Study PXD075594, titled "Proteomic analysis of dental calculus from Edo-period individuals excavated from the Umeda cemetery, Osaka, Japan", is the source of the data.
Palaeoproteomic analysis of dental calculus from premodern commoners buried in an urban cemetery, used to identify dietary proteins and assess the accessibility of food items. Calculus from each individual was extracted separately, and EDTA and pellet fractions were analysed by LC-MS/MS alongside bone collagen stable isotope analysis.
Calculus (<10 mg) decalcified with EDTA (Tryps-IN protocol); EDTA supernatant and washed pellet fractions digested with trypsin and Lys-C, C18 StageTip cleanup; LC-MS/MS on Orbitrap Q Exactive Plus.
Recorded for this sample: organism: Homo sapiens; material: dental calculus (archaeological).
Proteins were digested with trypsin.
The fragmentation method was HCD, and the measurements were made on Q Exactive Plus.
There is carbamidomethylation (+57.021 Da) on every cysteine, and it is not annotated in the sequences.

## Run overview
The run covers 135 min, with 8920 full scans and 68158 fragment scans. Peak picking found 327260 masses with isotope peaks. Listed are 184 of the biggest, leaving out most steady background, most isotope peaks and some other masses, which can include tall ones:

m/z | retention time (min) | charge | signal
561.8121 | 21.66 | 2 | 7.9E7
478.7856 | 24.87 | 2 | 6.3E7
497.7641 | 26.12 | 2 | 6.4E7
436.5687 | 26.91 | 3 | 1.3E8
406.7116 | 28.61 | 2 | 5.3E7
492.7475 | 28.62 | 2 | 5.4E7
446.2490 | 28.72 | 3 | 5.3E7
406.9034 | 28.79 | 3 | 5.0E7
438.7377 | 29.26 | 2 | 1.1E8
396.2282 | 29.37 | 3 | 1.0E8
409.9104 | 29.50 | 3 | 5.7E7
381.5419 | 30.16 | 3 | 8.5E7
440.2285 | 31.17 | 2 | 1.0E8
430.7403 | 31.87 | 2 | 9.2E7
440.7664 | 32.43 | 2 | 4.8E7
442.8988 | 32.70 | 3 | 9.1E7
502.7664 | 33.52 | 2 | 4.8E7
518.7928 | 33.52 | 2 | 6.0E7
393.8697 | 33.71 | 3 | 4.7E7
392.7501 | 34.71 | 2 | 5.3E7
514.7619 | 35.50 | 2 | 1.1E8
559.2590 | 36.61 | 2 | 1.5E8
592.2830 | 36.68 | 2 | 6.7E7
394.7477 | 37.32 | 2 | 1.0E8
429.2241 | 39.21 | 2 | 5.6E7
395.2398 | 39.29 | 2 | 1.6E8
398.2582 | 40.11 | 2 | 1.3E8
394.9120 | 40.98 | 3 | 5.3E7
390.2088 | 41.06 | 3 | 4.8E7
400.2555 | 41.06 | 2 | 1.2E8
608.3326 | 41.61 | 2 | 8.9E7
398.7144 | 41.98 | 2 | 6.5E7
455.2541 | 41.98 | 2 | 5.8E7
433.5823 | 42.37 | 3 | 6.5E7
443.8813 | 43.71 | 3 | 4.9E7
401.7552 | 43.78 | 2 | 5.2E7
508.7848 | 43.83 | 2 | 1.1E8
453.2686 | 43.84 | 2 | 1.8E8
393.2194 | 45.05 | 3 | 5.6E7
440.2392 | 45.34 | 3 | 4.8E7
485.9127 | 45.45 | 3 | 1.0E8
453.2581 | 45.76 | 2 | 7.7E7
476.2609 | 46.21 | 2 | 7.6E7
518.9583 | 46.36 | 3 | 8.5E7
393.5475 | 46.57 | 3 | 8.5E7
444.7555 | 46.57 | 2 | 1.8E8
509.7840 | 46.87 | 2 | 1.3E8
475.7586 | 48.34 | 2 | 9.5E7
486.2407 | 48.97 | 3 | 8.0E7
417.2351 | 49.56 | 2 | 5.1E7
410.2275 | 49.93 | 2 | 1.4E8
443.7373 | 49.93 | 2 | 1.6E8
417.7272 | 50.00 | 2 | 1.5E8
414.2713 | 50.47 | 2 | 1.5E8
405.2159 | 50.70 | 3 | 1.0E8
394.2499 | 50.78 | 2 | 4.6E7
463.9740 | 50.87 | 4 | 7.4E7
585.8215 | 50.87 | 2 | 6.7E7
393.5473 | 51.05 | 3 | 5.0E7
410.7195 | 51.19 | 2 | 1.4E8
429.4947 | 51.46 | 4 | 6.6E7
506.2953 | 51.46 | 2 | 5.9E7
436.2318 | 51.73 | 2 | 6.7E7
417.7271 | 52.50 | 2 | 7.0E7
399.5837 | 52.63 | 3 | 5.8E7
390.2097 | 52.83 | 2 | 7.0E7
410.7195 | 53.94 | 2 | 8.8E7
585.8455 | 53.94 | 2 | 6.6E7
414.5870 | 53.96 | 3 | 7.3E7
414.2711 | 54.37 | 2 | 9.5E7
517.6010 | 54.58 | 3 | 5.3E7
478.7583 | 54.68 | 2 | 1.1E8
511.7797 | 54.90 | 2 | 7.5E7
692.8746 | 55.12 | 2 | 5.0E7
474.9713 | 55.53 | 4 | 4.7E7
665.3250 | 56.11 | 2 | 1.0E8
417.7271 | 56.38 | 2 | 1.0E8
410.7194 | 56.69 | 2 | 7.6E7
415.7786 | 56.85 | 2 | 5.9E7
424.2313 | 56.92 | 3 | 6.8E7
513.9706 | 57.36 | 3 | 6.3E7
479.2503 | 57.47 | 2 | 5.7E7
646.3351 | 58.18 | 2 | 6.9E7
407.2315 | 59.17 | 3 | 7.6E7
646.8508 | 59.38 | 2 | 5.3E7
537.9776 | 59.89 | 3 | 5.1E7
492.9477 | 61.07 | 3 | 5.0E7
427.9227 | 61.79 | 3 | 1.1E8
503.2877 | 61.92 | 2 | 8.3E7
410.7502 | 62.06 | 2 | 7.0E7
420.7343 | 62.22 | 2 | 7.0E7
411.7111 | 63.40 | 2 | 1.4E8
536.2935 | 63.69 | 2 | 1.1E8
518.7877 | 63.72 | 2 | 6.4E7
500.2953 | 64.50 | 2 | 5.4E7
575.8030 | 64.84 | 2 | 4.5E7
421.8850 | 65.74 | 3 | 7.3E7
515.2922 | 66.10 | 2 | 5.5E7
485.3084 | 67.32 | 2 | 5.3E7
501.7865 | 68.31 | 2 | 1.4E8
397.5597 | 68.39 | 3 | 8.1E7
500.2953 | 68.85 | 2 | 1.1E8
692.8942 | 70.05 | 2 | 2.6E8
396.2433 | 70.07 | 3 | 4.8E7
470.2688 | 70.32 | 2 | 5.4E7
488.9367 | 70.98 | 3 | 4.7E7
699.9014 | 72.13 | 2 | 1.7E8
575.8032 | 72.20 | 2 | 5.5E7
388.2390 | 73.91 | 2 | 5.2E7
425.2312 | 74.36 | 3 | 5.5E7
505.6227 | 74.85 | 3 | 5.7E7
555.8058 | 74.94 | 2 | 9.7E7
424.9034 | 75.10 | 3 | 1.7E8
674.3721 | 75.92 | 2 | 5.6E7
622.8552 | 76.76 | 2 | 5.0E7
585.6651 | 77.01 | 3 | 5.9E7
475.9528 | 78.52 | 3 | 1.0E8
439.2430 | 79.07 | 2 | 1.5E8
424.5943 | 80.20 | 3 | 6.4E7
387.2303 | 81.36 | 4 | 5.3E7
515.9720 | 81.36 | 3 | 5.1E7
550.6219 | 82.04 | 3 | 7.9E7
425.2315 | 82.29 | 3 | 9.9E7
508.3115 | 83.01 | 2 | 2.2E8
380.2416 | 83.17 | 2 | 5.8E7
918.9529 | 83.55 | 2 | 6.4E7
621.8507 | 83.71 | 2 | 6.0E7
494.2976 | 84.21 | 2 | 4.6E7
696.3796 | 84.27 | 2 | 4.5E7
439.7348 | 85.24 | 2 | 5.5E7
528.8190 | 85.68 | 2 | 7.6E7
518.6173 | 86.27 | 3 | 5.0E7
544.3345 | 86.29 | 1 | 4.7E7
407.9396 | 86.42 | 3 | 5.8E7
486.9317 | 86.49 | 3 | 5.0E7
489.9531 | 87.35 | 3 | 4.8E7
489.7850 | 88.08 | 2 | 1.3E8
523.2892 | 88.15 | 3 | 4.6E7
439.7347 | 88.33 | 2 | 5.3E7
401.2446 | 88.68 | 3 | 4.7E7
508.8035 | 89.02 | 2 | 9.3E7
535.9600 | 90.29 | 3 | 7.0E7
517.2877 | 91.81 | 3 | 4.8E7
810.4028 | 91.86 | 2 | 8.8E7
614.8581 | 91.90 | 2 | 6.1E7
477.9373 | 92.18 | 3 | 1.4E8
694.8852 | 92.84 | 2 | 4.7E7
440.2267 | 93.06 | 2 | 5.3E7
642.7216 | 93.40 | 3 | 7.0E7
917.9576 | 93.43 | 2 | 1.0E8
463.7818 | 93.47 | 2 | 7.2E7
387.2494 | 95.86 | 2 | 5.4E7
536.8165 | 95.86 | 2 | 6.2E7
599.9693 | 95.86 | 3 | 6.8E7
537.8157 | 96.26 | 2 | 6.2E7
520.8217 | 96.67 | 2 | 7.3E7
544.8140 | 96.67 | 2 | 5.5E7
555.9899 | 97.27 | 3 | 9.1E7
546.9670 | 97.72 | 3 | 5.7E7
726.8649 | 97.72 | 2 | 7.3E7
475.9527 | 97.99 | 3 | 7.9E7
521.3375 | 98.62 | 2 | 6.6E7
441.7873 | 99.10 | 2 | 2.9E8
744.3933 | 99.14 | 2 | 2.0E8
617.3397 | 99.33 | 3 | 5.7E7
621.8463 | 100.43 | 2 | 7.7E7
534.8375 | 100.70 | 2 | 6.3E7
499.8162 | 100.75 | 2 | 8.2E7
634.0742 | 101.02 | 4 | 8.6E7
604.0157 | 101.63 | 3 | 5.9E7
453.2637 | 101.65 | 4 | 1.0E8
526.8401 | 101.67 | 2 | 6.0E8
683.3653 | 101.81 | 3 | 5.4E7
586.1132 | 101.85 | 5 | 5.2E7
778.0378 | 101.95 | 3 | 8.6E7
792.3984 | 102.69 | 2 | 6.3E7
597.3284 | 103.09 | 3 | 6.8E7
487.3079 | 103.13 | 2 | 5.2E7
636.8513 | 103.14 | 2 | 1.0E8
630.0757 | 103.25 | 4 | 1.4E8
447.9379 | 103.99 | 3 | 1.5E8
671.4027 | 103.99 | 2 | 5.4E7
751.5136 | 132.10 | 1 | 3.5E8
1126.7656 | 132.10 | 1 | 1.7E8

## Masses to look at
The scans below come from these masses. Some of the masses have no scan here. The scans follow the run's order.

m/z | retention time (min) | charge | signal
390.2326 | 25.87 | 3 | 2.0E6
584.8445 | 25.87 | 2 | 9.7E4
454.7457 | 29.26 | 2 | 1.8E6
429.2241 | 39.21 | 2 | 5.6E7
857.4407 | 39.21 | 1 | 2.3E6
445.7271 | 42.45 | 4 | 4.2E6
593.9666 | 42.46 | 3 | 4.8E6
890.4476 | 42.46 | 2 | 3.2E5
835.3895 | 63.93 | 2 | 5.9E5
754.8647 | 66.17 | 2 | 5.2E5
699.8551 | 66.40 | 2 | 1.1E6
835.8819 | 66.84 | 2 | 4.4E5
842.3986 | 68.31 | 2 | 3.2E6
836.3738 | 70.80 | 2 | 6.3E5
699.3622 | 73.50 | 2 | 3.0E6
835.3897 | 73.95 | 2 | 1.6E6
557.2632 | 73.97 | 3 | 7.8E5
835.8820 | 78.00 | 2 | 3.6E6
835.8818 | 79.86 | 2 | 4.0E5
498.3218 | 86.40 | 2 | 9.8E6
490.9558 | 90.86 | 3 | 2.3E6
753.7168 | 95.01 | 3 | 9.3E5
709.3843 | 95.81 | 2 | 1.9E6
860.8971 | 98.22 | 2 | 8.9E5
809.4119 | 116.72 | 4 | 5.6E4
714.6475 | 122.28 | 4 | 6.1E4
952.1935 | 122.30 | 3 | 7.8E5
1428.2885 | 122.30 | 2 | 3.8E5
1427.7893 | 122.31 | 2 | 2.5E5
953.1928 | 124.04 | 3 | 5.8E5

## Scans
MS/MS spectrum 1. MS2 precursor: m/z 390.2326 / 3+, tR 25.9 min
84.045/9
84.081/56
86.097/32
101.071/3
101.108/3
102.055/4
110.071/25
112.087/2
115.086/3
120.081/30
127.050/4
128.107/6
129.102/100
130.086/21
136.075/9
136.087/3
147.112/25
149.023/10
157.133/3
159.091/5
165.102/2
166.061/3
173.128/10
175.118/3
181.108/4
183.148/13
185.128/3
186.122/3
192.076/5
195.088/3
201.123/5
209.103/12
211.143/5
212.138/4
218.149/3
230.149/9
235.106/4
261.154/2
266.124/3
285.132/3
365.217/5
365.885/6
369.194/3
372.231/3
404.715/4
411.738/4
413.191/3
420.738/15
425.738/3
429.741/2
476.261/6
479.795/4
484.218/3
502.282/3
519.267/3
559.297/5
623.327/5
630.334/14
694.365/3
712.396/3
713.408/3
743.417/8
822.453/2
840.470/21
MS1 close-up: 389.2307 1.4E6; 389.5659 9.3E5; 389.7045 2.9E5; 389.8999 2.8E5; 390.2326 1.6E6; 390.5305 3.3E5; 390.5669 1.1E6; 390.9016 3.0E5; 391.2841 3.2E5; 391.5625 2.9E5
Identified fragments: {"147.112": "y1 +K", "218.149": "y2 +A", "365.217": "y3 +F", "559.297": "y5 +GH", "630.334": "y6 +A", "743.417": "y7 +L", "840.470": "y8 +P", "420.738": "y8^2+", "201.123": "b2 +VT", "129.102": "y1-18", "130.086": "y1-17", "173.128": "a2", "266.124": "AGH internal", "413.191": "AGHF internal", "476.261": "PLAGH internal", "623.327": "PLAGHF internal", "84.081": "imm K-17", "86.097": "imm L/I", "101.108": "imm K", "110.071": "imm H", "120.081": "imm F"}
Putative peptide: VTKPLAGHFAK (firm)

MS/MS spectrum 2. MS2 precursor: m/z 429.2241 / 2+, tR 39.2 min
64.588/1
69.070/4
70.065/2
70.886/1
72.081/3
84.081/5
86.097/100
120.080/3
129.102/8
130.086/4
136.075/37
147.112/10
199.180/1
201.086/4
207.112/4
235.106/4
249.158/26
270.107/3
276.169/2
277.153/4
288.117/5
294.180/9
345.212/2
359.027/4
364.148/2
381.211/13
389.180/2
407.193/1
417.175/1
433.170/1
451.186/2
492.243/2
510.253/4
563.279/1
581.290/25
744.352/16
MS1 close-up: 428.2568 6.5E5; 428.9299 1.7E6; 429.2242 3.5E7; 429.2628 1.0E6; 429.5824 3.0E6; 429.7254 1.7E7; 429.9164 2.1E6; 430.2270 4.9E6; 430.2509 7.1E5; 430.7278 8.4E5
Identified fragments: {"147.112": "y1 +K", "294.180": "y2 +F", "381.211": "y3 +S", "510.253": "y4 +E", "581.290": "y5 +A", "744.352": "y6 +Y", "277.153": "b2 +IY", "129.102": "y1-18", "130.086": "y1-17", "276.169": "y2-18", "492.243": "y4-18", "563.279": "y5-18", "249.158": "a2", "201.086": "AE internal", "207.112": "YA-28 internal", "235.106": "YA internal", "270.107": "AES-18 internal", "288.117": "AES internal", "364.148": "YAE internal", "84.081": "imm K-17", "86.097": "imm L/I", "120.080": "imm F", "136.075": "imm Y"}
Putative peptide: IYAESFK (firm)

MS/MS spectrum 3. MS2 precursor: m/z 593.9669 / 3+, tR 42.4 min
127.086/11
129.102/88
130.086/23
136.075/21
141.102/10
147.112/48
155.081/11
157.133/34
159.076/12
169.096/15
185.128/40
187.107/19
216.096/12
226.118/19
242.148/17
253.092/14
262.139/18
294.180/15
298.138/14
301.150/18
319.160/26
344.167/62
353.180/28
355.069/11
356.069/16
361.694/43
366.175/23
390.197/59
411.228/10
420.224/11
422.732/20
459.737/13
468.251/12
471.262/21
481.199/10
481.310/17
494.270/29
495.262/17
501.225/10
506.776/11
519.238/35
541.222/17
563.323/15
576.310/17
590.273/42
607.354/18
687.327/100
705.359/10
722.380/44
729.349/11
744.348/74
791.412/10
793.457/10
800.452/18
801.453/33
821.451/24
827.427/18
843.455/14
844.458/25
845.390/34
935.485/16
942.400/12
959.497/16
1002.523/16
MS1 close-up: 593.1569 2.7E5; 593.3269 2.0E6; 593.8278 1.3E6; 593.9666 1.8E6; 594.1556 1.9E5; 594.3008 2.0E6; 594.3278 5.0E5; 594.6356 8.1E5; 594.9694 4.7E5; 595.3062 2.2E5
Identified fragments: {"147.112": "y1 +K", "262.139": "y2 +D", "319.160": "y3 +G", "390.197": "y4 +A", "519.238": "y5 +E", "590.273": "y6 +A", "687.327": "y7 +P", "344.167": "y7^2+", "744.348": "y8 +G", "845.390": "y9 +T", "494.270": "b4", "607.354": "b5 +I", "722.380": "b6 +D", "361.694": "b6^2+", "821.451": "b7 +V", "411.228": "b7^2+", "935.485": "b8 +N", "468.251": "b8^2+", "129.102": "y1-18", "130.086": "y1-17", "301.150": "y3-18", "501.225": "y5-18", "705.359": "b6-17", "353.180": "b6-17^2+", "459.737": "b8-17^2+", "793.457": "a7", "127.086": "GP-28 internal", "141.102": "PA-28 internal", "155.081": "GP internal", "159.076": "TG internal", "169.096": "PA internal", "216.096": "NT internal", "226.118": "GPA internal", "253.092": "DH internal", "298.138": "PAE internal", "366.175": "LDH internal", "481.199": "DHID internal", "541.222": "PAEAGD internal"}
Putative peptide: KLDHIDVNTGPAEAGDK (firm)

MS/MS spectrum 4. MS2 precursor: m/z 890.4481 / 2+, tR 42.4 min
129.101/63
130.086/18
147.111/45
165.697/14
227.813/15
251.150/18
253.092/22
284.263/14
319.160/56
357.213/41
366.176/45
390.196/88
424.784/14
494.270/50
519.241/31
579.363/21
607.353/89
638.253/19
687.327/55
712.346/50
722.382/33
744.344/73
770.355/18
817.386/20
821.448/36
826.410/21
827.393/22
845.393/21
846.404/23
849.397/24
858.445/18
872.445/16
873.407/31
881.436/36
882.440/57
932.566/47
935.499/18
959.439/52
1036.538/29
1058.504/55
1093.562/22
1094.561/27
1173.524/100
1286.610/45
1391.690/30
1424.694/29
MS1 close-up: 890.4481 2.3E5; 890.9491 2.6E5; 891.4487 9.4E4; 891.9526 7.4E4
The same neutral mass as scan 3, at another charge and at about the same time. Recurring here: scan 3's b8, y1, y3, y4, y5, y7, y8 and y9.
Identified fragments: {"147.111": "y1 +K", "319.160": "y3 +GD", "390.196": "y4 +A", "519.241": "y5 +E", "687.327": "y7 +PA", "744.344": "y8 +G", "845.393": "y9 +T", "959.439": "y10 +N", "1058.504": "y11 +V", "1173.524": "y12 +D", "1286.610": "y13 +I", "712.346": "y14^2+ +H", "826.410": "y16^2+ +LD", "357.213": "b3 +KLD", "494.270": "b4 +H", "607.353": "b5 +I", "722.382": "b6 +D", "821.448": "b7 +V", "935.499": "b8 +N", "1036.538": "b9 +T", "1093.562": "b10 +G", "817.386": "b16^2+", "129.101": "y1-18", "130.086": "y1-17", "827.393": "y9-18", "881.436": "precursor-18^2+", "251.150": "HI internal", "253.092": "DH internal", "366.176": "LDH internal", "1094.561": "b10 M+1"}
Putative peptide: KLDHIDVNTGPAEAGDK (firm)

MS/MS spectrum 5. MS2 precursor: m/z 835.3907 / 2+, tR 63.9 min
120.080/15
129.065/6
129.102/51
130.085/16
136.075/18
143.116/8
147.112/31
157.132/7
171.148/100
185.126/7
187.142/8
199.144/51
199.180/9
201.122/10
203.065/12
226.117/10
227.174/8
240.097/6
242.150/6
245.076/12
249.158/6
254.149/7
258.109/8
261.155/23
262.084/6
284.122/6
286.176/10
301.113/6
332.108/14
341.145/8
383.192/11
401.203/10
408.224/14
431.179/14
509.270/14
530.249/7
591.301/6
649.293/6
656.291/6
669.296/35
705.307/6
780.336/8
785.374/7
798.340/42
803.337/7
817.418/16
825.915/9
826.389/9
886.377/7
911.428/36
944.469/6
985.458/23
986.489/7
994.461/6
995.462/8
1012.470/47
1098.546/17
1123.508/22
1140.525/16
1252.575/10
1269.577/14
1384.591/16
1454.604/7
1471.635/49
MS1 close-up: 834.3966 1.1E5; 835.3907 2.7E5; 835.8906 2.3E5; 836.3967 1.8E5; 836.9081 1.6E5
Identified fragments: {"147.112": "y1 +K", "261.155": "y2 +N", "408.224": "y3 +F", "509.270": "y4 +T", "669.296": "y5 +C", "798.340": "y6 +E", "911.428": "y7 +I", "1012.470": "y8 +T", "1140.525": "y9 +Q", "1269.577": "y10 +E", "1384.591": "y11 +D", "1471.635": "y12 +S", "199.144": "b2 +VV", "286.176": "b3 +S", "401.203": "b4 +D", "530.249": "b5 +E", "129.102": "y1-18", "130.085": "y1-17", "780.336": "y6-18", "994.461": "y8-18", "995.462": "y8-17", "1123.508": "y9-17", "1454.604": "y12-17", "383.192": "b4-18", "171.148": "a2", "826.389": "precursor-18^2+", "203.065": "SD internal", "240.097": "EQ-18 internal", "245.076": "DE internal", "258.109": "EQ internal", "262.084": "CT internal", "332.108": "SDE internal", "431.179": "VSDE internal", "120.080": "imm F"}
Putative peptide: VVSDEQTIECTFNK (firm)

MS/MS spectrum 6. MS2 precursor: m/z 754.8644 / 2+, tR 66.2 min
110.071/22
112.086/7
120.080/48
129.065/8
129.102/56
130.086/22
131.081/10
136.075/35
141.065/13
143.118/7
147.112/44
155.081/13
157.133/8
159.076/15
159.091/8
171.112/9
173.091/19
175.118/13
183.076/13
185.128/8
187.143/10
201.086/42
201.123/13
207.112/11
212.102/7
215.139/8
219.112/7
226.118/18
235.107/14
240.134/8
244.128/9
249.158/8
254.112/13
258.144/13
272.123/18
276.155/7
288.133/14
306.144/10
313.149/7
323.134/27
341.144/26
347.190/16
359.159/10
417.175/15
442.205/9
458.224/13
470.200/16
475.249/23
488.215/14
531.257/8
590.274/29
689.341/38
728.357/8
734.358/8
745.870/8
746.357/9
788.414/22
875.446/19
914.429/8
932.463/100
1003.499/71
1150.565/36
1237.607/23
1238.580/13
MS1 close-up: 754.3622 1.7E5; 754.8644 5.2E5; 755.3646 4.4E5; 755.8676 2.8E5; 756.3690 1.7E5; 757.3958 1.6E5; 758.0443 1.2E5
Identified fragments: {"147.112": "y1 +K", "276.155": "y2 +E", "347.190": "y3 +A", "475.249": "y4 +Q", "590.274": "y5 +D", "689.341": "y6 +V", "788.414": "y7 +V", "875.446": "y8 +S", "932.463": "y9 +G", "1003.499": "y10 +A", "1150.565": "y11 +F", "1237.607": "y12 +S", "201.086": "b2 +EA", "272.123": "b3 +A", "359.159": "b4 +S", "129.102": "y1-18", "130.086": "y1-17", "258.144": "y2-18", "458.224": "y4-17", "183.076": "b2-18", "254.112": "b3-18", "341.144": "b4-18", "488.215": "b5-18", "173.091": "a2", "244.128": "a3", "746.357": "precursor-17^2+", "129.065": "AG internal", "131.081": "AS-28 internal", "141.065": "AS-18 internal", "159.076": "AS internal", "207.112": "SF-28 internal", "219.112": "FA internal", "235.107": "SF internal", "288.133": "ASF-18 internal", "306.144": "ASF internal", "120.080": "imm F"}
Putative peptide: EAASFAGSVVDQAEK (firm)

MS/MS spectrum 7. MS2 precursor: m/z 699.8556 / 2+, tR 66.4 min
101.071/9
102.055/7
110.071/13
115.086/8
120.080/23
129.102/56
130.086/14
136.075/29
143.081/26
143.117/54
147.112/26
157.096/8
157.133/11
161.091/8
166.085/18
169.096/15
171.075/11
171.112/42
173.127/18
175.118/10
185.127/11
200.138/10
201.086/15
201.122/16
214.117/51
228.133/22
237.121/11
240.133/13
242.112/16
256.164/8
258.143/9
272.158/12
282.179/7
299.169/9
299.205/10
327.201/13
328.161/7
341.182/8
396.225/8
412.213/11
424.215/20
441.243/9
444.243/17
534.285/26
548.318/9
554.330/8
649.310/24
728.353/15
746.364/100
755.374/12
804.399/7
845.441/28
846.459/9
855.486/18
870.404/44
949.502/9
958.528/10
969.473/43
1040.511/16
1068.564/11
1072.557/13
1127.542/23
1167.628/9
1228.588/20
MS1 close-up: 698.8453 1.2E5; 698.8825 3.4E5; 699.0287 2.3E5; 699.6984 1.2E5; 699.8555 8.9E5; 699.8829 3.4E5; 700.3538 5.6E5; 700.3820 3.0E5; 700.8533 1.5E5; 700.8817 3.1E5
Identified fragments: {"166.085": "y1 +F", "237.121": "y2 +A", "755.374": "y6", "870.404": "y7 +N(+0.98)", "969.473": "y8 +V", "1040.511": "y9 +A", "1127.542": "y10 +S", "1228.588": "y11 +T", "171.112": "b2 +AV", "272.158": "b3 +T", "341.182": "b4-18", "412.213": "b5-18", "143.117": "a2", "240.133": "SAV-18 internal", "258.143": "SAV internal", "101.071": "imm Q", "120.080": "imm F", "136.075": "imm Y"}
Putative peptide: AVTSAVN(+0.98)RAYQAF (good); or AVTSAVNRAYQ(+0.98)AF (speculative)
The fragments leave the site open.

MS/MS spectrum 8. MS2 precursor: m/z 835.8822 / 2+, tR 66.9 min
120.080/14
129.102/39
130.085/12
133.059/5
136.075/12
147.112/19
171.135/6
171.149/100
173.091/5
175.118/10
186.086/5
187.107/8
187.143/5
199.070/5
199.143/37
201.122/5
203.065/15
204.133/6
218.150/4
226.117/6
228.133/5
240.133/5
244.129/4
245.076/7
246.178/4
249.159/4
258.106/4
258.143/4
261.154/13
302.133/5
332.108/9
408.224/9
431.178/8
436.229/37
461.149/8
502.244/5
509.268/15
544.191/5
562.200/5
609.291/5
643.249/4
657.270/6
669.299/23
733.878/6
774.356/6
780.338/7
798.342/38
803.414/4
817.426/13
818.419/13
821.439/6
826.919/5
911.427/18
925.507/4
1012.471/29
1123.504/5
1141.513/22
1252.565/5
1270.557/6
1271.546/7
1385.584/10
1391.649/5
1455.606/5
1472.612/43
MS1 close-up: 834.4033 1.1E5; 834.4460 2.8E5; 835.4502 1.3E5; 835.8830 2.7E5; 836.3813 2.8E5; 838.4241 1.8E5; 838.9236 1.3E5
Against scan 5, this peptide measures about 0.98 Da heavier. The peaks in common include that scan's y1, y2, y3, y4, y5, y6, y7 and y8. Shifted by that mass: scan 5's y9 to 1141.513, y10 to 1270.557, y11 to 1385.584, y12 to 1472.612.
Identified fragments: {"147.112": "y1 +K", "261.154": "y2 +N", "408.224": "y3 +F", "509.268": "y4 +T", "669.299": "y5 +C", "798.342": "y6 +E", "911.427": "y7 +I", "1012.471": "y8 +T", "1141.513": "y9 +Q(+0.98)", "1270.557": "y10 +E", "1385.584": "y11 +D", "1472.612": "y12 +S", "199.143": "b2 +VV", "129.102": "y1-18", "130.085": "y1-17", "244.129": "y2-17", "780.338": "y6-18", "1123.504": "y9-18", "171.149": "a2", "187.107": "VS internal", "203.065": "SD internal", "245.076": "DE internal", "302.133": "VSD internal", "332.108": "SDE internal", "431.178": "VSDE internal", "461.149": "SDEQ(+0.98) internal", "120.080": "imm F"}
Putative peptide: VVSDEQ(+0.98)TIECTFNK (firm)

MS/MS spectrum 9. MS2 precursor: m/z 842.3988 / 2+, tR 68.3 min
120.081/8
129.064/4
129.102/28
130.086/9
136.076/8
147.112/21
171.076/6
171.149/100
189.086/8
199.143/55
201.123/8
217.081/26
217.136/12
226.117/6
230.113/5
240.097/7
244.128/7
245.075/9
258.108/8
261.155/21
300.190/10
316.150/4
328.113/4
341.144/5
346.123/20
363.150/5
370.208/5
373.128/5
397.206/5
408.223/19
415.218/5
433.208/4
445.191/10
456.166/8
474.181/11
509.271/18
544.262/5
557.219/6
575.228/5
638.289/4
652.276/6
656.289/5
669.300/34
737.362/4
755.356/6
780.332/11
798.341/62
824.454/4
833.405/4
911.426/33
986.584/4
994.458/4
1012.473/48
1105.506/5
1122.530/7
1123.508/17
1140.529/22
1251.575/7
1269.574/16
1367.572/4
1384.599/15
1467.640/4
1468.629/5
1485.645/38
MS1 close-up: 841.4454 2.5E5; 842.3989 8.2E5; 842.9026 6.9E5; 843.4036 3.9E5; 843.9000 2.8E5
Identified fragments: -
Putative peptide: unassigned

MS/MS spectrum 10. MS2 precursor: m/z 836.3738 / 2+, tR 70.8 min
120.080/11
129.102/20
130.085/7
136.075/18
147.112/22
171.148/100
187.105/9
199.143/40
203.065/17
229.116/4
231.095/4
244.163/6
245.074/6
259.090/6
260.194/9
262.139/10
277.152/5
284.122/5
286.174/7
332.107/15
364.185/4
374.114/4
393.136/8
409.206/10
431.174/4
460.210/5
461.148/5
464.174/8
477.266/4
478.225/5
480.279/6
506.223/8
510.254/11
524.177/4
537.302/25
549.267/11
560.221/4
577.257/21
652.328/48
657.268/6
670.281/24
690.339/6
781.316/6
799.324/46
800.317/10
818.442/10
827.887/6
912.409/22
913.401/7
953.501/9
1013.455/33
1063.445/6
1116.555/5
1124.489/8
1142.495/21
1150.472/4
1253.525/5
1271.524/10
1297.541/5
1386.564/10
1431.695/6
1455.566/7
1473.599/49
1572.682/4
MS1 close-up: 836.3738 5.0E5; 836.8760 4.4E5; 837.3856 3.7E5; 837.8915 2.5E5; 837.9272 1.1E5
Against scan 8, the neutral mass is about 0.98 Da heavier. The peaks in common include that scan's b2 and y1. Shifted by that mass: scan 8's y2 to 262.139, y3 to 409.206, y4 to 510.254, y5 to 670.281, y6 to 799.324.
Identified fragments: {"147.112": "y1 +K", "262.139": "y2 +N(+0.98)", "409.206": "y3 +F", "510.254": "y4 +T", "670.281": "y5 +C", "799.324": "y6 +E", "912.409": "y7 +I", "1013.455": "y8 +T", "1142.495": "y9 +Q(+0.98)", "1386.564": "y11 +DE", "1473.599": "y12 +S", "199.143": "b2 +VV", "286.174": "b3 +S", "129.102": "y1-18", "130.085": "y1-17", "781.316": "y6-18", "1124.489": "y9-18", "1253.525": "y10-18", "171.148": "a2", "187.105": "VS internal", "203.065": "SD internal", "231.095": "Q(+0.98)T internal", "245.074": "DE internal", "259.090": "EQ(+0.98) internal", "332.107": "SDE internal", "374.114": "DEQ(+0.98) internal", "431.174": "VSDE internal", "461.148": "SDEQ(+0.98) internal", "524.177": "CTFN(+0.98) internal", "120.080": "imm F"}
Putative peptide: VVSDEQ(+0.98)TIECTFN(+0.98)K (firm)

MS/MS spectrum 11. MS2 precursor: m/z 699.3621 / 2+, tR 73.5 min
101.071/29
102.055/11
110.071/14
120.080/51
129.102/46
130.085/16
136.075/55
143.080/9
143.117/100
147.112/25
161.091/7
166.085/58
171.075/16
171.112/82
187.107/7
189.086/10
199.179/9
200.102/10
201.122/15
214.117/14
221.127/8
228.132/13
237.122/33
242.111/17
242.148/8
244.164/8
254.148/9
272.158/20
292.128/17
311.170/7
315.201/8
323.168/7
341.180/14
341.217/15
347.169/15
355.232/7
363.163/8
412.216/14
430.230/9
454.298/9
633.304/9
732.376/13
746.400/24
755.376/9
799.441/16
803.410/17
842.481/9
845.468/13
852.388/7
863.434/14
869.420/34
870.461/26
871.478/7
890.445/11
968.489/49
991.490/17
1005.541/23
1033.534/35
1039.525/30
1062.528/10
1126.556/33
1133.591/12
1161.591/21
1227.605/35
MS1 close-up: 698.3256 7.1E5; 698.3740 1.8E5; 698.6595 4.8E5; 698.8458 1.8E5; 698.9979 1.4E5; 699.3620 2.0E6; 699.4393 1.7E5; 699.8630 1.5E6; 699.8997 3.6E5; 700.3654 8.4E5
Compared with scan 7, this peptide measures about 0.99 Da lighter. Recurring here: that scan's b2, b3, y1, y2 and y6. Shifted by that mass: scan 7's y7 to 869.420, y8 to 968.489, y9 to 1039.525, y10 to 1126.556, y11 to 1227.605.
Identified fragments: {"166.085": "y1 +F", "237.122": "y2 +A", "755.376": "y6", "869.420": "y7 +N", "968.489": "y8 +V", "1039.525": "y9 +A", "1126.556": "y10 +S", "1227.605": "y11 +T", "171.112": "b2 +AV", "272.158": "b3 +T", "430.230": "b5 +SA", "799.441": "b8 +VNR", "1033.534": "b10 +AY", "1161.591": "b11 +Q", "347.169": "y3-18", "852.388": "y7-17", "254.148": "b3-18", "341.180": "b4-18", "412.216": "b5-18", "143.117": "a2", "244.164": "a3", "1005.541": "a10", "1133.591": "a11", "161.091": "TS-28 internal", "171.075": "TS-18 internal", "189.086": "TS internal", "200.102": "QA internal", "201.122": "VT internal", "214.117": "VN internal", "292.128": "YQ internal", "363.163": "AYQ internal", "101.071": "imm Q", "120.080": "imm F", "136.075": "imm Y"}
Putative peptide: AVTSAVNRAYQAF (firm)

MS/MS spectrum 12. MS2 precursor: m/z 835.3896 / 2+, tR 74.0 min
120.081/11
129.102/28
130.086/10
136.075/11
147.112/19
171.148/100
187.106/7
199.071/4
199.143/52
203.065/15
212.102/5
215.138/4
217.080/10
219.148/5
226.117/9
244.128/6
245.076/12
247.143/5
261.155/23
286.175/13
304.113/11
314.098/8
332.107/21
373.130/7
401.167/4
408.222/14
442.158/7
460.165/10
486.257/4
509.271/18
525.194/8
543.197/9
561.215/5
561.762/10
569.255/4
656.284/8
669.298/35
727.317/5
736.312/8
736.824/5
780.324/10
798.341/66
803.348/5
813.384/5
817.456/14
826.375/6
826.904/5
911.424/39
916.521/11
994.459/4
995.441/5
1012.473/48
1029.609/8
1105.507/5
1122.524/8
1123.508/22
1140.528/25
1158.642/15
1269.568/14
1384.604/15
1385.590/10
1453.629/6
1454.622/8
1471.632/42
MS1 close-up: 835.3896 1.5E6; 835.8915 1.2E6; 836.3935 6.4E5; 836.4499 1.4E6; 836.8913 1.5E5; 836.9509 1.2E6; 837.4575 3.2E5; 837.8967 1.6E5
Same precursor as scan 5, but 10 min later. Shared peaks include scan 5's y5, y6, y7, y8, y9, y10, y11 and y12.
Identified fragments: {"147.112": "y1 +K", "261.155": "y2 +N", "408.222": "y3 +F", "509.271": "y4 +T", "669.298": "y5 +C", "798.341": "y6 +E", "911.424": "y7 +I", "1012.473": "y8 +T", "1140.528": "y9 +Q", "1269.568": "y10 +E", "1384.604": "y11 +D", "1471.632": "y12 +S", "736.312": "y12^2+", "199.143": "b2 +VV", "286.175": "b3 +S", "129.102": "y1-18", "130.086": "y1-17", "244.128": "y2-17", "780.324": "y6-18", "994.459": "y8-18", "995.441": "y8-17", "1122.524": "y9-18", "1123.508": "y9-17", "561.762": "y9-18^2+", "1453.629": "y12-18", "727.317": "y12-18^2+", "171.148": "a2", "826.375": "precursor-18^2+", "187.106": "VS internal", "203.065": "SD internal", "215.138": "TI internal", "217.080": "DE-28 internal", "245.076": "DE internal", "314.098": "SDE-18 internal", "332.107": "SDE internal", "460.165": "SDEQ internal", "120.081": "imm F", "1454.622": "y12-18 M+1"}
Putative peptide: VVSDEQTIECTFNK (firm)

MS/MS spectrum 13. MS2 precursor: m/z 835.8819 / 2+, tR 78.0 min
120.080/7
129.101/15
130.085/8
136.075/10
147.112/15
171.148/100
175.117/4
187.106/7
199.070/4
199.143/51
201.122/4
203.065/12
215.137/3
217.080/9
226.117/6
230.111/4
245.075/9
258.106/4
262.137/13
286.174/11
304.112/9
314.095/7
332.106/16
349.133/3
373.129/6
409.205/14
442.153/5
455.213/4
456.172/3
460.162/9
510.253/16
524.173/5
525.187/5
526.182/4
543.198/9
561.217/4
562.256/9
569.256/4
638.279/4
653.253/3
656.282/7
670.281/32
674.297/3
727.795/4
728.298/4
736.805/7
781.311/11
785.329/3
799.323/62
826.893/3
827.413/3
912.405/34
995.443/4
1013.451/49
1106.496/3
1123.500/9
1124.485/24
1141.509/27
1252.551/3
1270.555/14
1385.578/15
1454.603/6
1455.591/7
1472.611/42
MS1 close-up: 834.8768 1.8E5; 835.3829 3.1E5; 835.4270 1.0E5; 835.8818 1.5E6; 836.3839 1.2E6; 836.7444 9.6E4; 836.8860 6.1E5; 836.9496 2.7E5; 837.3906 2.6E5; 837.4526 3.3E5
The same precursor as scan 8, but 11 min later. A modification may sit on another residue here, which would move the fragments between the two sites. Recurring here: that scan's b2, y1, y9, y10, y11 and y12.
Identified fragments: {"147.112": "y1 +K", "262.137": "y2 +N(+0.98)", "409.205": "y3 +F", "510.253": "y4 +T", "670.281": "y5 +C", "799.323": "y6 +E", "912.405": "y7 +I", "1013.451": "y8 +T", "1141.509": "y9 +Q", "1270.555": "y10 +E", "1385.578": "y11 +D", "1472.611": "y12 +S", "736.805": "y12^2+", "199.143": "b2 +VV", "286.174": "b3 +S", "129.101": "y1-18", "130.085": "y1-17", "653.253": "y5-17", "781.311": "y6-18", "995.443": "y8-18", "1123.500": "y9-18", "1124.485": "y9-17", "562.256": "y9-18^2+", "1252.551": "y10-18", "1454.603": "y12-18", "1455.591": "y12-17", "728.298": "y12-17^2+", "171.148": "a2", "187.106": "VS internal", "203.065": "SD internal", "215.137": "TI internal", "217.080": "DE-28 internal", "230.111": "QT internal", "245.075": "DE internal", "258.106": "EQ internal", "314.095": "SDE-18 internal", "332.106": "SDE internal", "460.162": "SDEQ internal", "120.080": "imm F"}
Putative peptide: VVSDEQTIECTFN(+0.98)K (firm)

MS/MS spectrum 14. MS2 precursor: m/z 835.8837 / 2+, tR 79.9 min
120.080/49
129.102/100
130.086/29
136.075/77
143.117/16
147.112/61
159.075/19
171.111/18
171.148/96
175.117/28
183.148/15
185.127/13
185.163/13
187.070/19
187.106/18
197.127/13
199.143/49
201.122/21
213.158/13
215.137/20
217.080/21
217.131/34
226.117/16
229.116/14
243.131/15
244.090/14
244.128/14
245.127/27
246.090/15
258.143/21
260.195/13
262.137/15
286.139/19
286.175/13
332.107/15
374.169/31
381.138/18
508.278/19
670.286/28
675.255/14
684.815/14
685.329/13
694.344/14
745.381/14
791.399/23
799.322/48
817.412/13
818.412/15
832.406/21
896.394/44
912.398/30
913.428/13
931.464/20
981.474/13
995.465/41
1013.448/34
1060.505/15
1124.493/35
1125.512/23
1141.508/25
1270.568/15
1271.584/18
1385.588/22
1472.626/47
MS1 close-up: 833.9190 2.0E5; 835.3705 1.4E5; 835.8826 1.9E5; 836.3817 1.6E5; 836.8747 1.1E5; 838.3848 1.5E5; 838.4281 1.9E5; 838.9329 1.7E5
Same precursor as scan 8, but 13 min later. A modification may sit on another residue here, which would move the fragments between the two sites. Shared peaks include that scan's b2, y1, y9, y10, y11 and y12.
Identified fragments: {"147.112": "y1 +K", "262.137": "y2 +N(+0.98)", "670.286": "y5 +CTF", "799.322": "y6 +E", "912.398": "y7 +I", "1013.448": "y8 +T", "1141.508": "y9 +Q", "1270.568": "y10 +E", "1385.588": "y11 +D", "1472.626": "y12 +S", "199.143": "b2 +VV", "286.175": "b3 +S", "129.102": "y1-18", "130.086": "y1-17", "244.128": "y2-18", "995.465": "y8-18", "1124.493": "y9-17", "171.148": "a2", "332.107": "SDE internal", "120.080": "imm F"}
Putative peptide: VVSDEQTIECTFN(+0.98)K (firm)

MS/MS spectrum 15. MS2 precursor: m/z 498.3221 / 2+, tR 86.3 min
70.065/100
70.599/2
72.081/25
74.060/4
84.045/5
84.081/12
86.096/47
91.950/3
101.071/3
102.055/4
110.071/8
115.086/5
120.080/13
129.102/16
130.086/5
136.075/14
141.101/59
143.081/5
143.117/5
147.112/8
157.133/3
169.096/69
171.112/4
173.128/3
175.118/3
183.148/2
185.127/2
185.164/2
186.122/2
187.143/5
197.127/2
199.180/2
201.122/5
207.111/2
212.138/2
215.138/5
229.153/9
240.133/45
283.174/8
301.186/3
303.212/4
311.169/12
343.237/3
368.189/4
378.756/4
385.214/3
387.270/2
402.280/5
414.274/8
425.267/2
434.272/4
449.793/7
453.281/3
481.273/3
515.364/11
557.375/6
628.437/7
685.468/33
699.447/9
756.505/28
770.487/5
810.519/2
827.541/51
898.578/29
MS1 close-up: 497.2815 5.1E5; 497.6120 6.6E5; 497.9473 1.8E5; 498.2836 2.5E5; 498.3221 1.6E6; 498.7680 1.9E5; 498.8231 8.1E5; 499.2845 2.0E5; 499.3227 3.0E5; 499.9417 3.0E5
Identified fragments: {"147.112": "y1 +K", "303.212": "y2 +R", "402.280": "y3 +V", "515.364": "y4 +L", "685.468": "y6 +GL", "343.237": "y6^2+", "756.505": "y7 +A", "378.756": "y7^2+", "827.541": "y8 +A", "414.274": "y8^2+", "898.578": "y9 +A", "449.793": "y9^2+", "169.096": "b2 +PA", "240.133": "b3 +A", "311.169": "b4 +A", "368.189": "b5 +G", "481.273": "b6 +L", "425.267": "b9^2+ +LVR", "129.102": "y1-18", "130.086": "y1-17", "810.519": "y8-17", "141.101": "a2", "212.138": "a3", "283.174": "a4", "453.281": "a6", "115.086": "AA-28 internal", "143.081": "AA internal", "143.117": "GL-28 internal", "171.112": "GL internal", "70.065": "imm P", "72.081": "imm V", "84.081": "imm K-17", "86.096": "imm L/I"}
Putative peptide: PAAAGLLVRK (firm)

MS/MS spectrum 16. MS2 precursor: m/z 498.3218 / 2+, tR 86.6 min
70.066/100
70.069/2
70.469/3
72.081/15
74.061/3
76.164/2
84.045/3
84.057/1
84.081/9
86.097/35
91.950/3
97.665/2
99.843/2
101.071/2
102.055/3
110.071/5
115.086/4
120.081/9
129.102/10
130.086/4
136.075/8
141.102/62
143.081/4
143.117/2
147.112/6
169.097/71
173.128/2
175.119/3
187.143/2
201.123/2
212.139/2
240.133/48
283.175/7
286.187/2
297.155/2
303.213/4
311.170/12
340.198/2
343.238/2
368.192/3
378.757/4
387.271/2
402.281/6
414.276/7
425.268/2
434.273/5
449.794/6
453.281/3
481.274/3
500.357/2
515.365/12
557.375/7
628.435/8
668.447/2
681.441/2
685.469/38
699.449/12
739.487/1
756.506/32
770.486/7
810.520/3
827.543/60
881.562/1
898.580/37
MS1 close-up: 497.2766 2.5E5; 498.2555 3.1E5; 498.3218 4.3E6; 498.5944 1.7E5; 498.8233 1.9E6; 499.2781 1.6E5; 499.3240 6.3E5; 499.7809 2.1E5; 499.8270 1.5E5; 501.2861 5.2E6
Same precursor as scan 15 and at about the same time. The peaks in common include that scan's y6, y6^2+, y7, y7^2+, y8, y8^2+, y9 and y9^2+.
Identified fragments: {"147.112": "y1 +K", "303.213": "y2 +R", "402.281": "y3 +V", "515.365": "y4 +L", "685.469": "y6 +GL", "343.238": "y6^2+", "756.506": "y7 +A", "378.757": "y7^2+", "827.543": "y8 +A", "414.276": "y8^2+", "898.580": "y9 +A", "449.794": "y9^2+", "169.097": "b2 +PA", "240.133": "b3 +A", "311.170": "b4 +A", "368.192": "b5 +G", "481.274": "b6 +L", "425.268": "b9^2+ +LVR", "129.102": "y1-18", "130.086": "y1-17", "286.187": "y2-17", "668.447": "y6-17", "739.487": "y7-17", "810.520": "y8-17", "141.102": "a2", "212.139": "a3", "283.175": "a4", "340.198": "a5", "453.281": "a6", "115.086": "AA-28 internal", "143.081": "AA internal", "70.066": "imm P", "72.081": "imm V", "84.081": "imm K-17", "86.097": "imm L/I"}
Putative peptide: PAAAGLLVRK (firm)

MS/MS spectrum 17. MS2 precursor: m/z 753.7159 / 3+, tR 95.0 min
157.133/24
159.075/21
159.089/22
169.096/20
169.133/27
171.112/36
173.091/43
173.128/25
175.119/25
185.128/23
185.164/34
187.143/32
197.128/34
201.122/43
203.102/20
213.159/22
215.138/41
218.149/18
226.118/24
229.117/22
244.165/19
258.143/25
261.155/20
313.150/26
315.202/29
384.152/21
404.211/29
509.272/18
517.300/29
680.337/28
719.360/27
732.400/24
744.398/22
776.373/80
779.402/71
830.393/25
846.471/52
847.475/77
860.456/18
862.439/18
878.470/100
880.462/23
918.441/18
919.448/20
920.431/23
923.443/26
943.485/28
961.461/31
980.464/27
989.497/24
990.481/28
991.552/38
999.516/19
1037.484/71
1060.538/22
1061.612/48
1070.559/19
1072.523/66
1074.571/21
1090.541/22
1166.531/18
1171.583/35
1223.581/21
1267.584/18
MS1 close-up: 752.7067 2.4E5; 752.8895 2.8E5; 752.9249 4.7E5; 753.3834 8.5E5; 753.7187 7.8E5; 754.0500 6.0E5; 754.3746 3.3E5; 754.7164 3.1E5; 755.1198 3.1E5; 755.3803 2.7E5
Identified fragments: {"404.211": "y4", "517.300": "y5 +L", "719.360": "y7 +SD", "776.373": "y8 +G", "923.443": "y9 +F", "980.464": "y10 +G", "1037.484": "y11 +G", "1166.531": "y12 +E", "1267.584": "y13 +T", "173.091": "b2 +TA", "680.337": "b7", "779.402": "b8 +V", "878.470": "b9 +V", "991.552": "b10 +L", "258.143": "y2-18", "860.456": "b9-18"}
Putative peptide: TALAHADVVLTEGGFGSDLGAEK at M+1 (firm)

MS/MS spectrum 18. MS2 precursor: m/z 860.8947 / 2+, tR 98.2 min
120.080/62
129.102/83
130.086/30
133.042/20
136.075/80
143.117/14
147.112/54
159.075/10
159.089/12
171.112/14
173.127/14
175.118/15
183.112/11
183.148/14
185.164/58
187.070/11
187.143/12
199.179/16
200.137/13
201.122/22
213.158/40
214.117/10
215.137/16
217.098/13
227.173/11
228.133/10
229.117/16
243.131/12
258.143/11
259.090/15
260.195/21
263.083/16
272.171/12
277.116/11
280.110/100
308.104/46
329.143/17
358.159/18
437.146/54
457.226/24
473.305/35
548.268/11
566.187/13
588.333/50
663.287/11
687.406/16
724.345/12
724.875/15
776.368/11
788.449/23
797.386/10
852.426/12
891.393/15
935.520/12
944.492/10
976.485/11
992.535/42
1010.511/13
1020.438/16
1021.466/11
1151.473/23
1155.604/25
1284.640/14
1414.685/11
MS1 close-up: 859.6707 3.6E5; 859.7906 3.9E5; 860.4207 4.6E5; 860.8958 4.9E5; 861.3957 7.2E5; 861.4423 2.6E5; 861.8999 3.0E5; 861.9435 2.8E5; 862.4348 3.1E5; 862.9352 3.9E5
Identified fragments: {"147.112": "y1 +K", "260.195": "y2 +I", "473.305": "y4 +NV", "588.333": "y5 +D", "687.406": "y6 +V", "788.449": "y7 +T", "935.520": "y8 +F", "992.535": "y9 +G", "1155.604": "y10 +Y", "1284.640": "y11 +E", "308.104": "b2 +CF", "437.146": "b3 +E", "566.187": "b4 +E", "129.102": "y1-18", "130.086": "y1-17", "133.042": "a1", "280.110": "a2", "173.127": "TV-28 internal", "183.112": "TV-18 internal", "185.164": "VI-28 internal", "201.122": "TV internal", "213.158": "VI internal", "214.117": "NV internal", "259.090": "EE internal", "277.116": "FE internal", "329.143": "VDN internal", "120.080": "imm F", "136.075": "imm Y"}
Putative peptide: CFEEYGFTVDNVIK (firm)

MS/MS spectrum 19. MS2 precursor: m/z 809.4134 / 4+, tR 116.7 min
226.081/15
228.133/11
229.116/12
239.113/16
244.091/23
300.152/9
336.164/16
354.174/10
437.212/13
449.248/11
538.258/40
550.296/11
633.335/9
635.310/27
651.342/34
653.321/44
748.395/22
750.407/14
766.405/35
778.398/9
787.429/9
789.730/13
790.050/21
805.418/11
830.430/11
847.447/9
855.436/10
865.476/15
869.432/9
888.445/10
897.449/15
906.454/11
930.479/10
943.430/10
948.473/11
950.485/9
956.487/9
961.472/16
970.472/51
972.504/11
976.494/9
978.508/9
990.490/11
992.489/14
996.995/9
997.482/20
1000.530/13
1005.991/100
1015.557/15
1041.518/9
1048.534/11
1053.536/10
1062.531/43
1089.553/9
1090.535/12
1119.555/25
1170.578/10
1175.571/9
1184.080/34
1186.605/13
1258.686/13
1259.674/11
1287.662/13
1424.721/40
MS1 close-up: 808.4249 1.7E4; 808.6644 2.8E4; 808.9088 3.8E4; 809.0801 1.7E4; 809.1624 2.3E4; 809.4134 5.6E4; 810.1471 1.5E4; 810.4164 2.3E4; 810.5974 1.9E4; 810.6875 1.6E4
Identified fragments: {"354.174": "y3 +HTP", "653.321": "y6 +GEL", "766.405": "y7 +L", "865.476": "y8 +V", "830.430": "b8", "1000.530": "b10 +GI", "1186.605": "b11 +W", "1287.662": "b12 +T", "1424.721": "b13 +H", "855.436": "b16^2+ +PST", "970.472": "b18^2+ +TE", "1005.991": "b19^2+ +A", "1062.531": "b20^2+ +L", "1119.555": "b21^2+ +N", "1184.080": "b22^2+ +E", "789.730": "b22^3+", "336.164": "y3-18", "449.248": "y4-18", "635.310": "y6-18", "748.395": "y7-18", "976.494": "y9-18", "1090.535": "y10-18", "869.432": "b9-18", "897.449": "b17-17^2+", "961.472": "b18-18^2+", "996.995": "b19-18^2+", "997.482": "b19-17^2+", "1053.536": "b20-18^2+", "1175.571": "b22-17^2+", "1259.674": "a12", "226.081": "NE-18 internal", "228.133": "LN internal", "229.116": "EV internal", "239.113": "TH internal", "244.091": "NE internal", "300.152": "LGE internal", "437.212": "GELH internal"}
Putative peptide: TTATALRDGIWTHPSTTEALNEVLGELHTP at M+3 (good)

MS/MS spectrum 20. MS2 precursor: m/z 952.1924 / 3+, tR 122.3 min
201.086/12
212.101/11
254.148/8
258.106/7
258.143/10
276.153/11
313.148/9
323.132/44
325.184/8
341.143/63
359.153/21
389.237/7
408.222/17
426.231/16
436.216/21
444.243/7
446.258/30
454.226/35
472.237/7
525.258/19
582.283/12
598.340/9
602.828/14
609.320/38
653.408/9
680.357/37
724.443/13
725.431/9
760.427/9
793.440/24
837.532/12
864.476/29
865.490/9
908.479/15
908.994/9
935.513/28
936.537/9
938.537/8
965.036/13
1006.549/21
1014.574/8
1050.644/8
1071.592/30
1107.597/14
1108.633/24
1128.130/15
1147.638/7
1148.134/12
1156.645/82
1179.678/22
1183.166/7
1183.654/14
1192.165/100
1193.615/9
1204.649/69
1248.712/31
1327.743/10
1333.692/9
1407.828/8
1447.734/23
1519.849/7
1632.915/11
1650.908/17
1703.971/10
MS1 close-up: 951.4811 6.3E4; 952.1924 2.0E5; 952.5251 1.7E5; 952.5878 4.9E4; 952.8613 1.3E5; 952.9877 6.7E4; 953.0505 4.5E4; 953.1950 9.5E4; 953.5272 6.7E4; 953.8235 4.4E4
Identified fragments: {"276.153": "y2 +EK", "389.237": "y3 +L", "446.258": "y4 +G", "609.320": "y5 +Y", "680.357": "y6 +A", "793.440": "y7 +L", "864.476": "y8 +A", "935.513": "y9 +A", "1006.549": "y10 +A", "1107.597": "y11 +T", "1204.649": "y12 +P", "602.828": "y12^2+", "1333.692": "y13 +E", "1447.734": "y14 +N", "965.036": "y18^2+", "1014.574": "y19^2+ +V", "1071.592": "y20^2+ +N", "1128.130": "y21^2+ +L", "1156.645": "y22^2+ +G", "1192.165": "y23^2+ +A", "1248.712": "y24^2+ +I", "1327.743": "y26^2+ +GT", "201.086": "b2 +EA", "258.106": "b3 +G", "359.153": "b4 +T", "472.237": "b5 +I", "598.340": "b12^2+", "1407.828": "b14 +IV", "1650.908": "b16 +NE", "258.143": "y2-18", "1147.638": "y22-18^2+", "1148.134": "y22-17^2+", "1183.166": "y23-18^2+", "1183.654": "y23-17^2+", "341.143": "b4-18", "454.226": "b5-18", "525.258": "b6-18", "582.283": "b7-18", "908.479": "b10-18", "444.243": "a5"}
Putative peptide: EAGTIAGLNVLRIVNEPTAAALAYGLEK (firm)

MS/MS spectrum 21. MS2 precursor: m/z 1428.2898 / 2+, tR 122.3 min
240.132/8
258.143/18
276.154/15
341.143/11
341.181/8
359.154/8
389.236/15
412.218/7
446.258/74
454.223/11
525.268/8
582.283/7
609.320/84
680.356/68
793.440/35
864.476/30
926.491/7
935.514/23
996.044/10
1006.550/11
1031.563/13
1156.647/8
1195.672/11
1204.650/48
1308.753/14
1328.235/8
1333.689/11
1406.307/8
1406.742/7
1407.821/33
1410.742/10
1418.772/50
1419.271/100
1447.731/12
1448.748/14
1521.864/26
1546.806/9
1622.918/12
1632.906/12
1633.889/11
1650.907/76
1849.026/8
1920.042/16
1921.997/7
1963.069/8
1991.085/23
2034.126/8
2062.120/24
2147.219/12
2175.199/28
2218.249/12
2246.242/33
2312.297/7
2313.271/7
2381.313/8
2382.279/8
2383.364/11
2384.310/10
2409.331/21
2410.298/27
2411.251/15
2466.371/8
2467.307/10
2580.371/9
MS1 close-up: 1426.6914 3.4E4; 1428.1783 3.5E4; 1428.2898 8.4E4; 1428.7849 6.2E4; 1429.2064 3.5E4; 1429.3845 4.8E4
Identified fragments: {"276.154": "y2 +EK", "389.236": "y3 +L", "446.258": "y4 +G", "609.320": "y5 +Y", "680.356": "y6 +A", "793.440": "y7 +L", "864.476": "y8 +A", "935.514": "y9 +A", "1006.550": "y10 +A", "1204.650": "y12 +PT", "1333.689": "y13 +E", "1447.731": "y14 +N", "1546.806": "y15 +V", "2312.297": "y22", "1156.647": "y22^2+", "359.154": "b4", "926.491": "b10", "1195.672": "b12 +LR", "1308.753": "b13 +I", "1407.821": "b14 +V", "1521.864": "b15 +N", "1650.907": "b16 +E", "1920.042": "b19 +PTA", "1991.085": "b20 +A", "996.044": "b20^2+", "2062.120": "b21 +A", "1031.563": "b21^2+", "2175.199": "b22 +L", "2246.242": "b23 +A", "258.143": "y2-18", "341.143": "b4-18", "454.223": "b5-18", "525.268": "b6-18", "582.283": "b7-18", "1632.906": "b16-18", "1633.889": "b16-17", "1622.918": "a16", "2034.126": "a21", "2147.219": "a22", "2218.249": "a23", "1418.772": "precursor-18^2+", "1419.271": "precursor-17^2+", "341.181": "PTAA internal", "412.218": "PTAAA internal"}
Putative peptide: EAGTIAGLNVLRIVNEPTAAALAYGLEK at M+1 (firm)

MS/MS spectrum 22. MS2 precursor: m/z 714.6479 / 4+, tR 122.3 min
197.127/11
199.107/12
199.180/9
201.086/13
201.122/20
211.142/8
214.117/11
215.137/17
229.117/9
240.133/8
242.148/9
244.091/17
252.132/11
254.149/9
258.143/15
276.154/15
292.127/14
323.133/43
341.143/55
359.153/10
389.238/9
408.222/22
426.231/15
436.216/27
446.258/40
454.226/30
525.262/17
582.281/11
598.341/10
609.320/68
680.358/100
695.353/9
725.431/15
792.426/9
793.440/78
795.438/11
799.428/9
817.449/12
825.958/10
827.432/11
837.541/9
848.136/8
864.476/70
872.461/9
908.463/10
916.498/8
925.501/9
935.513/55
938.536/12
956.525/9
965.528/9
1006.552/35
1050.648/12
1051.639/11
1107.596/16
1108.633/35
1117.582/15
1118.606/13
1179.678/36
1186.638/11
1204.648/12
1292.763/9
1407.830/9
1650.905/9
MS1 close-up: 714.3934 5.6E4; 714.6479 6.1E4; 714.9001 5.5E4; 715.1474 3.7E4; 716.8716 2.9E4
Identified fragments: {"276.154": "y2 +EK", "389.238": "y3 +L", "446.258": "y4 +G", "609.320": "y5 +Y", "680.358": "y6 +A", "793.440": "y7 +L", "864.476": "y8 +A", "935.513": "y9 +A", "1006.552": "y10 +A", "1107.596": "y11 +T", "1204.648": "y12 +P", "201.086": "b2 +EA", "359.153": "b4 +GT", "598.341": "b12^2+", "1407.830": "b14 +IV", "1650.905": "b16 +NE", "825.958": "b16^2+", "258.143": "y2-18", "1186.638": "y12-18", "956.525": "y18-17^2+", "341.143": "b4-18", "454.226": "b5-18", "525.262": "b6-18", "582.281": "b7-18", "817.449": "b16-17^2+", "916.498": "b18-17^2+", "197.127": "TI-18 internal", "199.107": "PT internal", "214.117": "NV internal", "215.137": "TI internal", "242.148": "IAG internal", "244.091": "NE internal", "292.127": "AYG internal"}
Putative peptide: EAGTIAGLNVLRIVNEPTAAALAYGLEK at M+1 (firm)

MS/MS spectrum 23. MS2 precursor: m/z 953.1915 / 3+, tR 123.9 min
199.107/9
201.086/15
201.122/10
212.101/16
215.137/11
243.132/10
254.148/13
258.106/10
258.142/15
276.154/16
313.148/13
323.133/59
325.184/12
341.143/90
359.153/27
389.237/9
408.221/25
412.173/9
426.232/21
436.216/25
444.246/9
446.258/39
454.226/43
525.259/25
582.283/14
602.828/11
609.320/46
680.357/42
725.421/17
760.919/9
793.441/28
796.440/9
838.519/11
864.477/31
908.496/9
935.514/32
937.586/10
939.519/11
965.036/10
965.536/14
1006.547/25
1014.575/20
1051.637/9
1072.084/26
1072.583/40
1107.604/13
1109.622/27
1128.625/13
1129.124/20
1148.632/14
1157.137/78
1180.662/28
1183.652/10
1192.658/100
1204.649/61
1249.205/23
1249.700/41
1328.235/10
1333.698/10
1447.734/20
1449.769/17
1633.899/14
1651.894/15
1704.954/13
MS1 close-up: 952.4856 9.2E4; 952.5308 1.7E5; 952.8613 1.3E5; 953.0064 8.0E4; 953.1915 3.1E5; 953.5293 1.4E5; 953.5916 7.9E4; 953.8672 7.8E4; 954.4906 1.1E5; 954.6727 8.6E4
Identified fragments: {"276.154": "y2 +EK", "389.237": "y3 +L", "446.258": "y4 +G", "609.320": "y5 +Y", "680.357": "y6 +A", "793.441": "y7 +L", "864.477": "y8 +A", "935.514": "y9 +A", "1006.547": "y10 +A", "1107.604": "y11 +T", "1204.649": "y12 +P", "602.828": "y12^2+", "1333.698": "y13 +E", "1447.734": "y14 +N", "908.496": "y17^2+ +RIV", "965.036": "y18^2+ +L", "1014.575": "y19^2+ +V", "1072.084": "y20^2+ +N(+0.98)", "1128.625": "y21^2+ +L", "1157.137": "y22^2+ +G", "1192.658": "y23^2+ +A", "1249.205": "y24^2+ +I", "1328.235": "y26^2+ +GT", "201.086": "b2 +EA", "258.106": "b3 +G", "359.153": "b4 +T", "1651.894": "b16", "258.142": "y2-18", "1148.632": "y22-17^2+", "1183.652": "y23-18^2+", "341.143": "b4-18", "454.226": "b5-18", "525.259": "b6-18", "582.283": "b7-18", "199.107": "PT internal", "215.137": "TI internal", "243.132": "LE internal", "965.536": "y18^2+ M+1", "1072.583": "y20^2+ M+1", "1129.124": "y21^2+ M+1", "1249.700": "y24^2+ M+1"}
Putative peptide: EAGTIAGLN(+0.98)VLRIVNEPTAAALAYGLEK at M+2 (good)

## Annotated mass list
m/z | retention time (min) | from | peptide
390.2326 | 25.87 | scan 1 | VTKPLAGHFAK
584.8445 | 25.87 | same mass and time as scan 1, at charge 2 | VTKPLAGHFAK
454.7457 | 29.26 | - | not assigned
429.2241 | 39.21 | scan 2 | IYAESFK
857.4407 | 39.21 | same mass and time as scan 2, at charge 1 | IYAESFK
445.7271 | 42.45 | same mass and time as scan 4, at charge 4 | KLDHIDVNTGPAEAGDK
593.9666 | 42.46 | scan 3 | KLDHIDVNTGPAEAGDK
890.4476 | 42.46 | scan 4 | KLDHIDVNTGPAEAGDK
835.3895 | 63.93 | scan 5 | VVSDEQTIECTFNK
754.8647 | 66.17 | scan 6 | EAASFAGSVVDQAEK
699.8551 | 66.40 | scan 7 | AVTSAVN(+0.98)RAYQAF (site uncertain)
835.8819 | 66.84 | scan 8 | VVSDEQ(+0.98)TIECTFNK
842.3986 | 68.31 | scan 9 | not assigned
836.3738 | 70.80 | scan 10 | VVSDEQ(+0.98)TIECTFN(+0.98)K
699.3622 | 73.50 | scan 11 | AVTSAVNRAYQAF
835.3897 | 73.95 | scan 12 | VVSDEQTIECTFNK
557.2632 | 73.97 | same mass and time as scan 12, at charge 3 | VVSDEQTIECTFNK
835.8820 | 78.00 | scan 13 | VVSDEQTIECTFN(+0.98)K
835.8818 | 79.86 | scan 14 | VVSDEQTIECTFN(+0.98)K
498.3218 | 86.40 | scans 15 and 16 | PAAAGLLVRK
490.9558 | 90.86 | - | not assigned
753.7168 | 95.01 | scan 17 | TALAHADVVLTEGGFGSDLGAEK at M+1
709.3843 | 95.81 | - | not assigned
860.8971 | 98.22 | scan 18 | CFEEYGFTVDNVIK
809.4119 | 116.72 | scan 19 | TTATALRDGIWTHPSTTEALNEVLGELHTP at M+3
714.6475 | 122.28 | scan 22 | EAGTIAGLNVLRIVNEPTAAALAYGLEK at M+1
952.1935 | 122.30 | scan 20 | EAGTIAGLNVLRIVNEPTAAALAYGLEK
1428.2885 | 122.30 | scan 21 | EAGTIAGLNVLRIVNEPTAAALAYGLEK at M+1
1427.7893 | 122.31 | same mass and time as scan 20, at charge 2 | EAGTIAGLNVLRIVNEPTAAALAYGLEK
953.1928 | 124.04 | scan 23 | EAGTIAGLN(+0.98)VLRIVNEPTAAALAYGLEK at M+2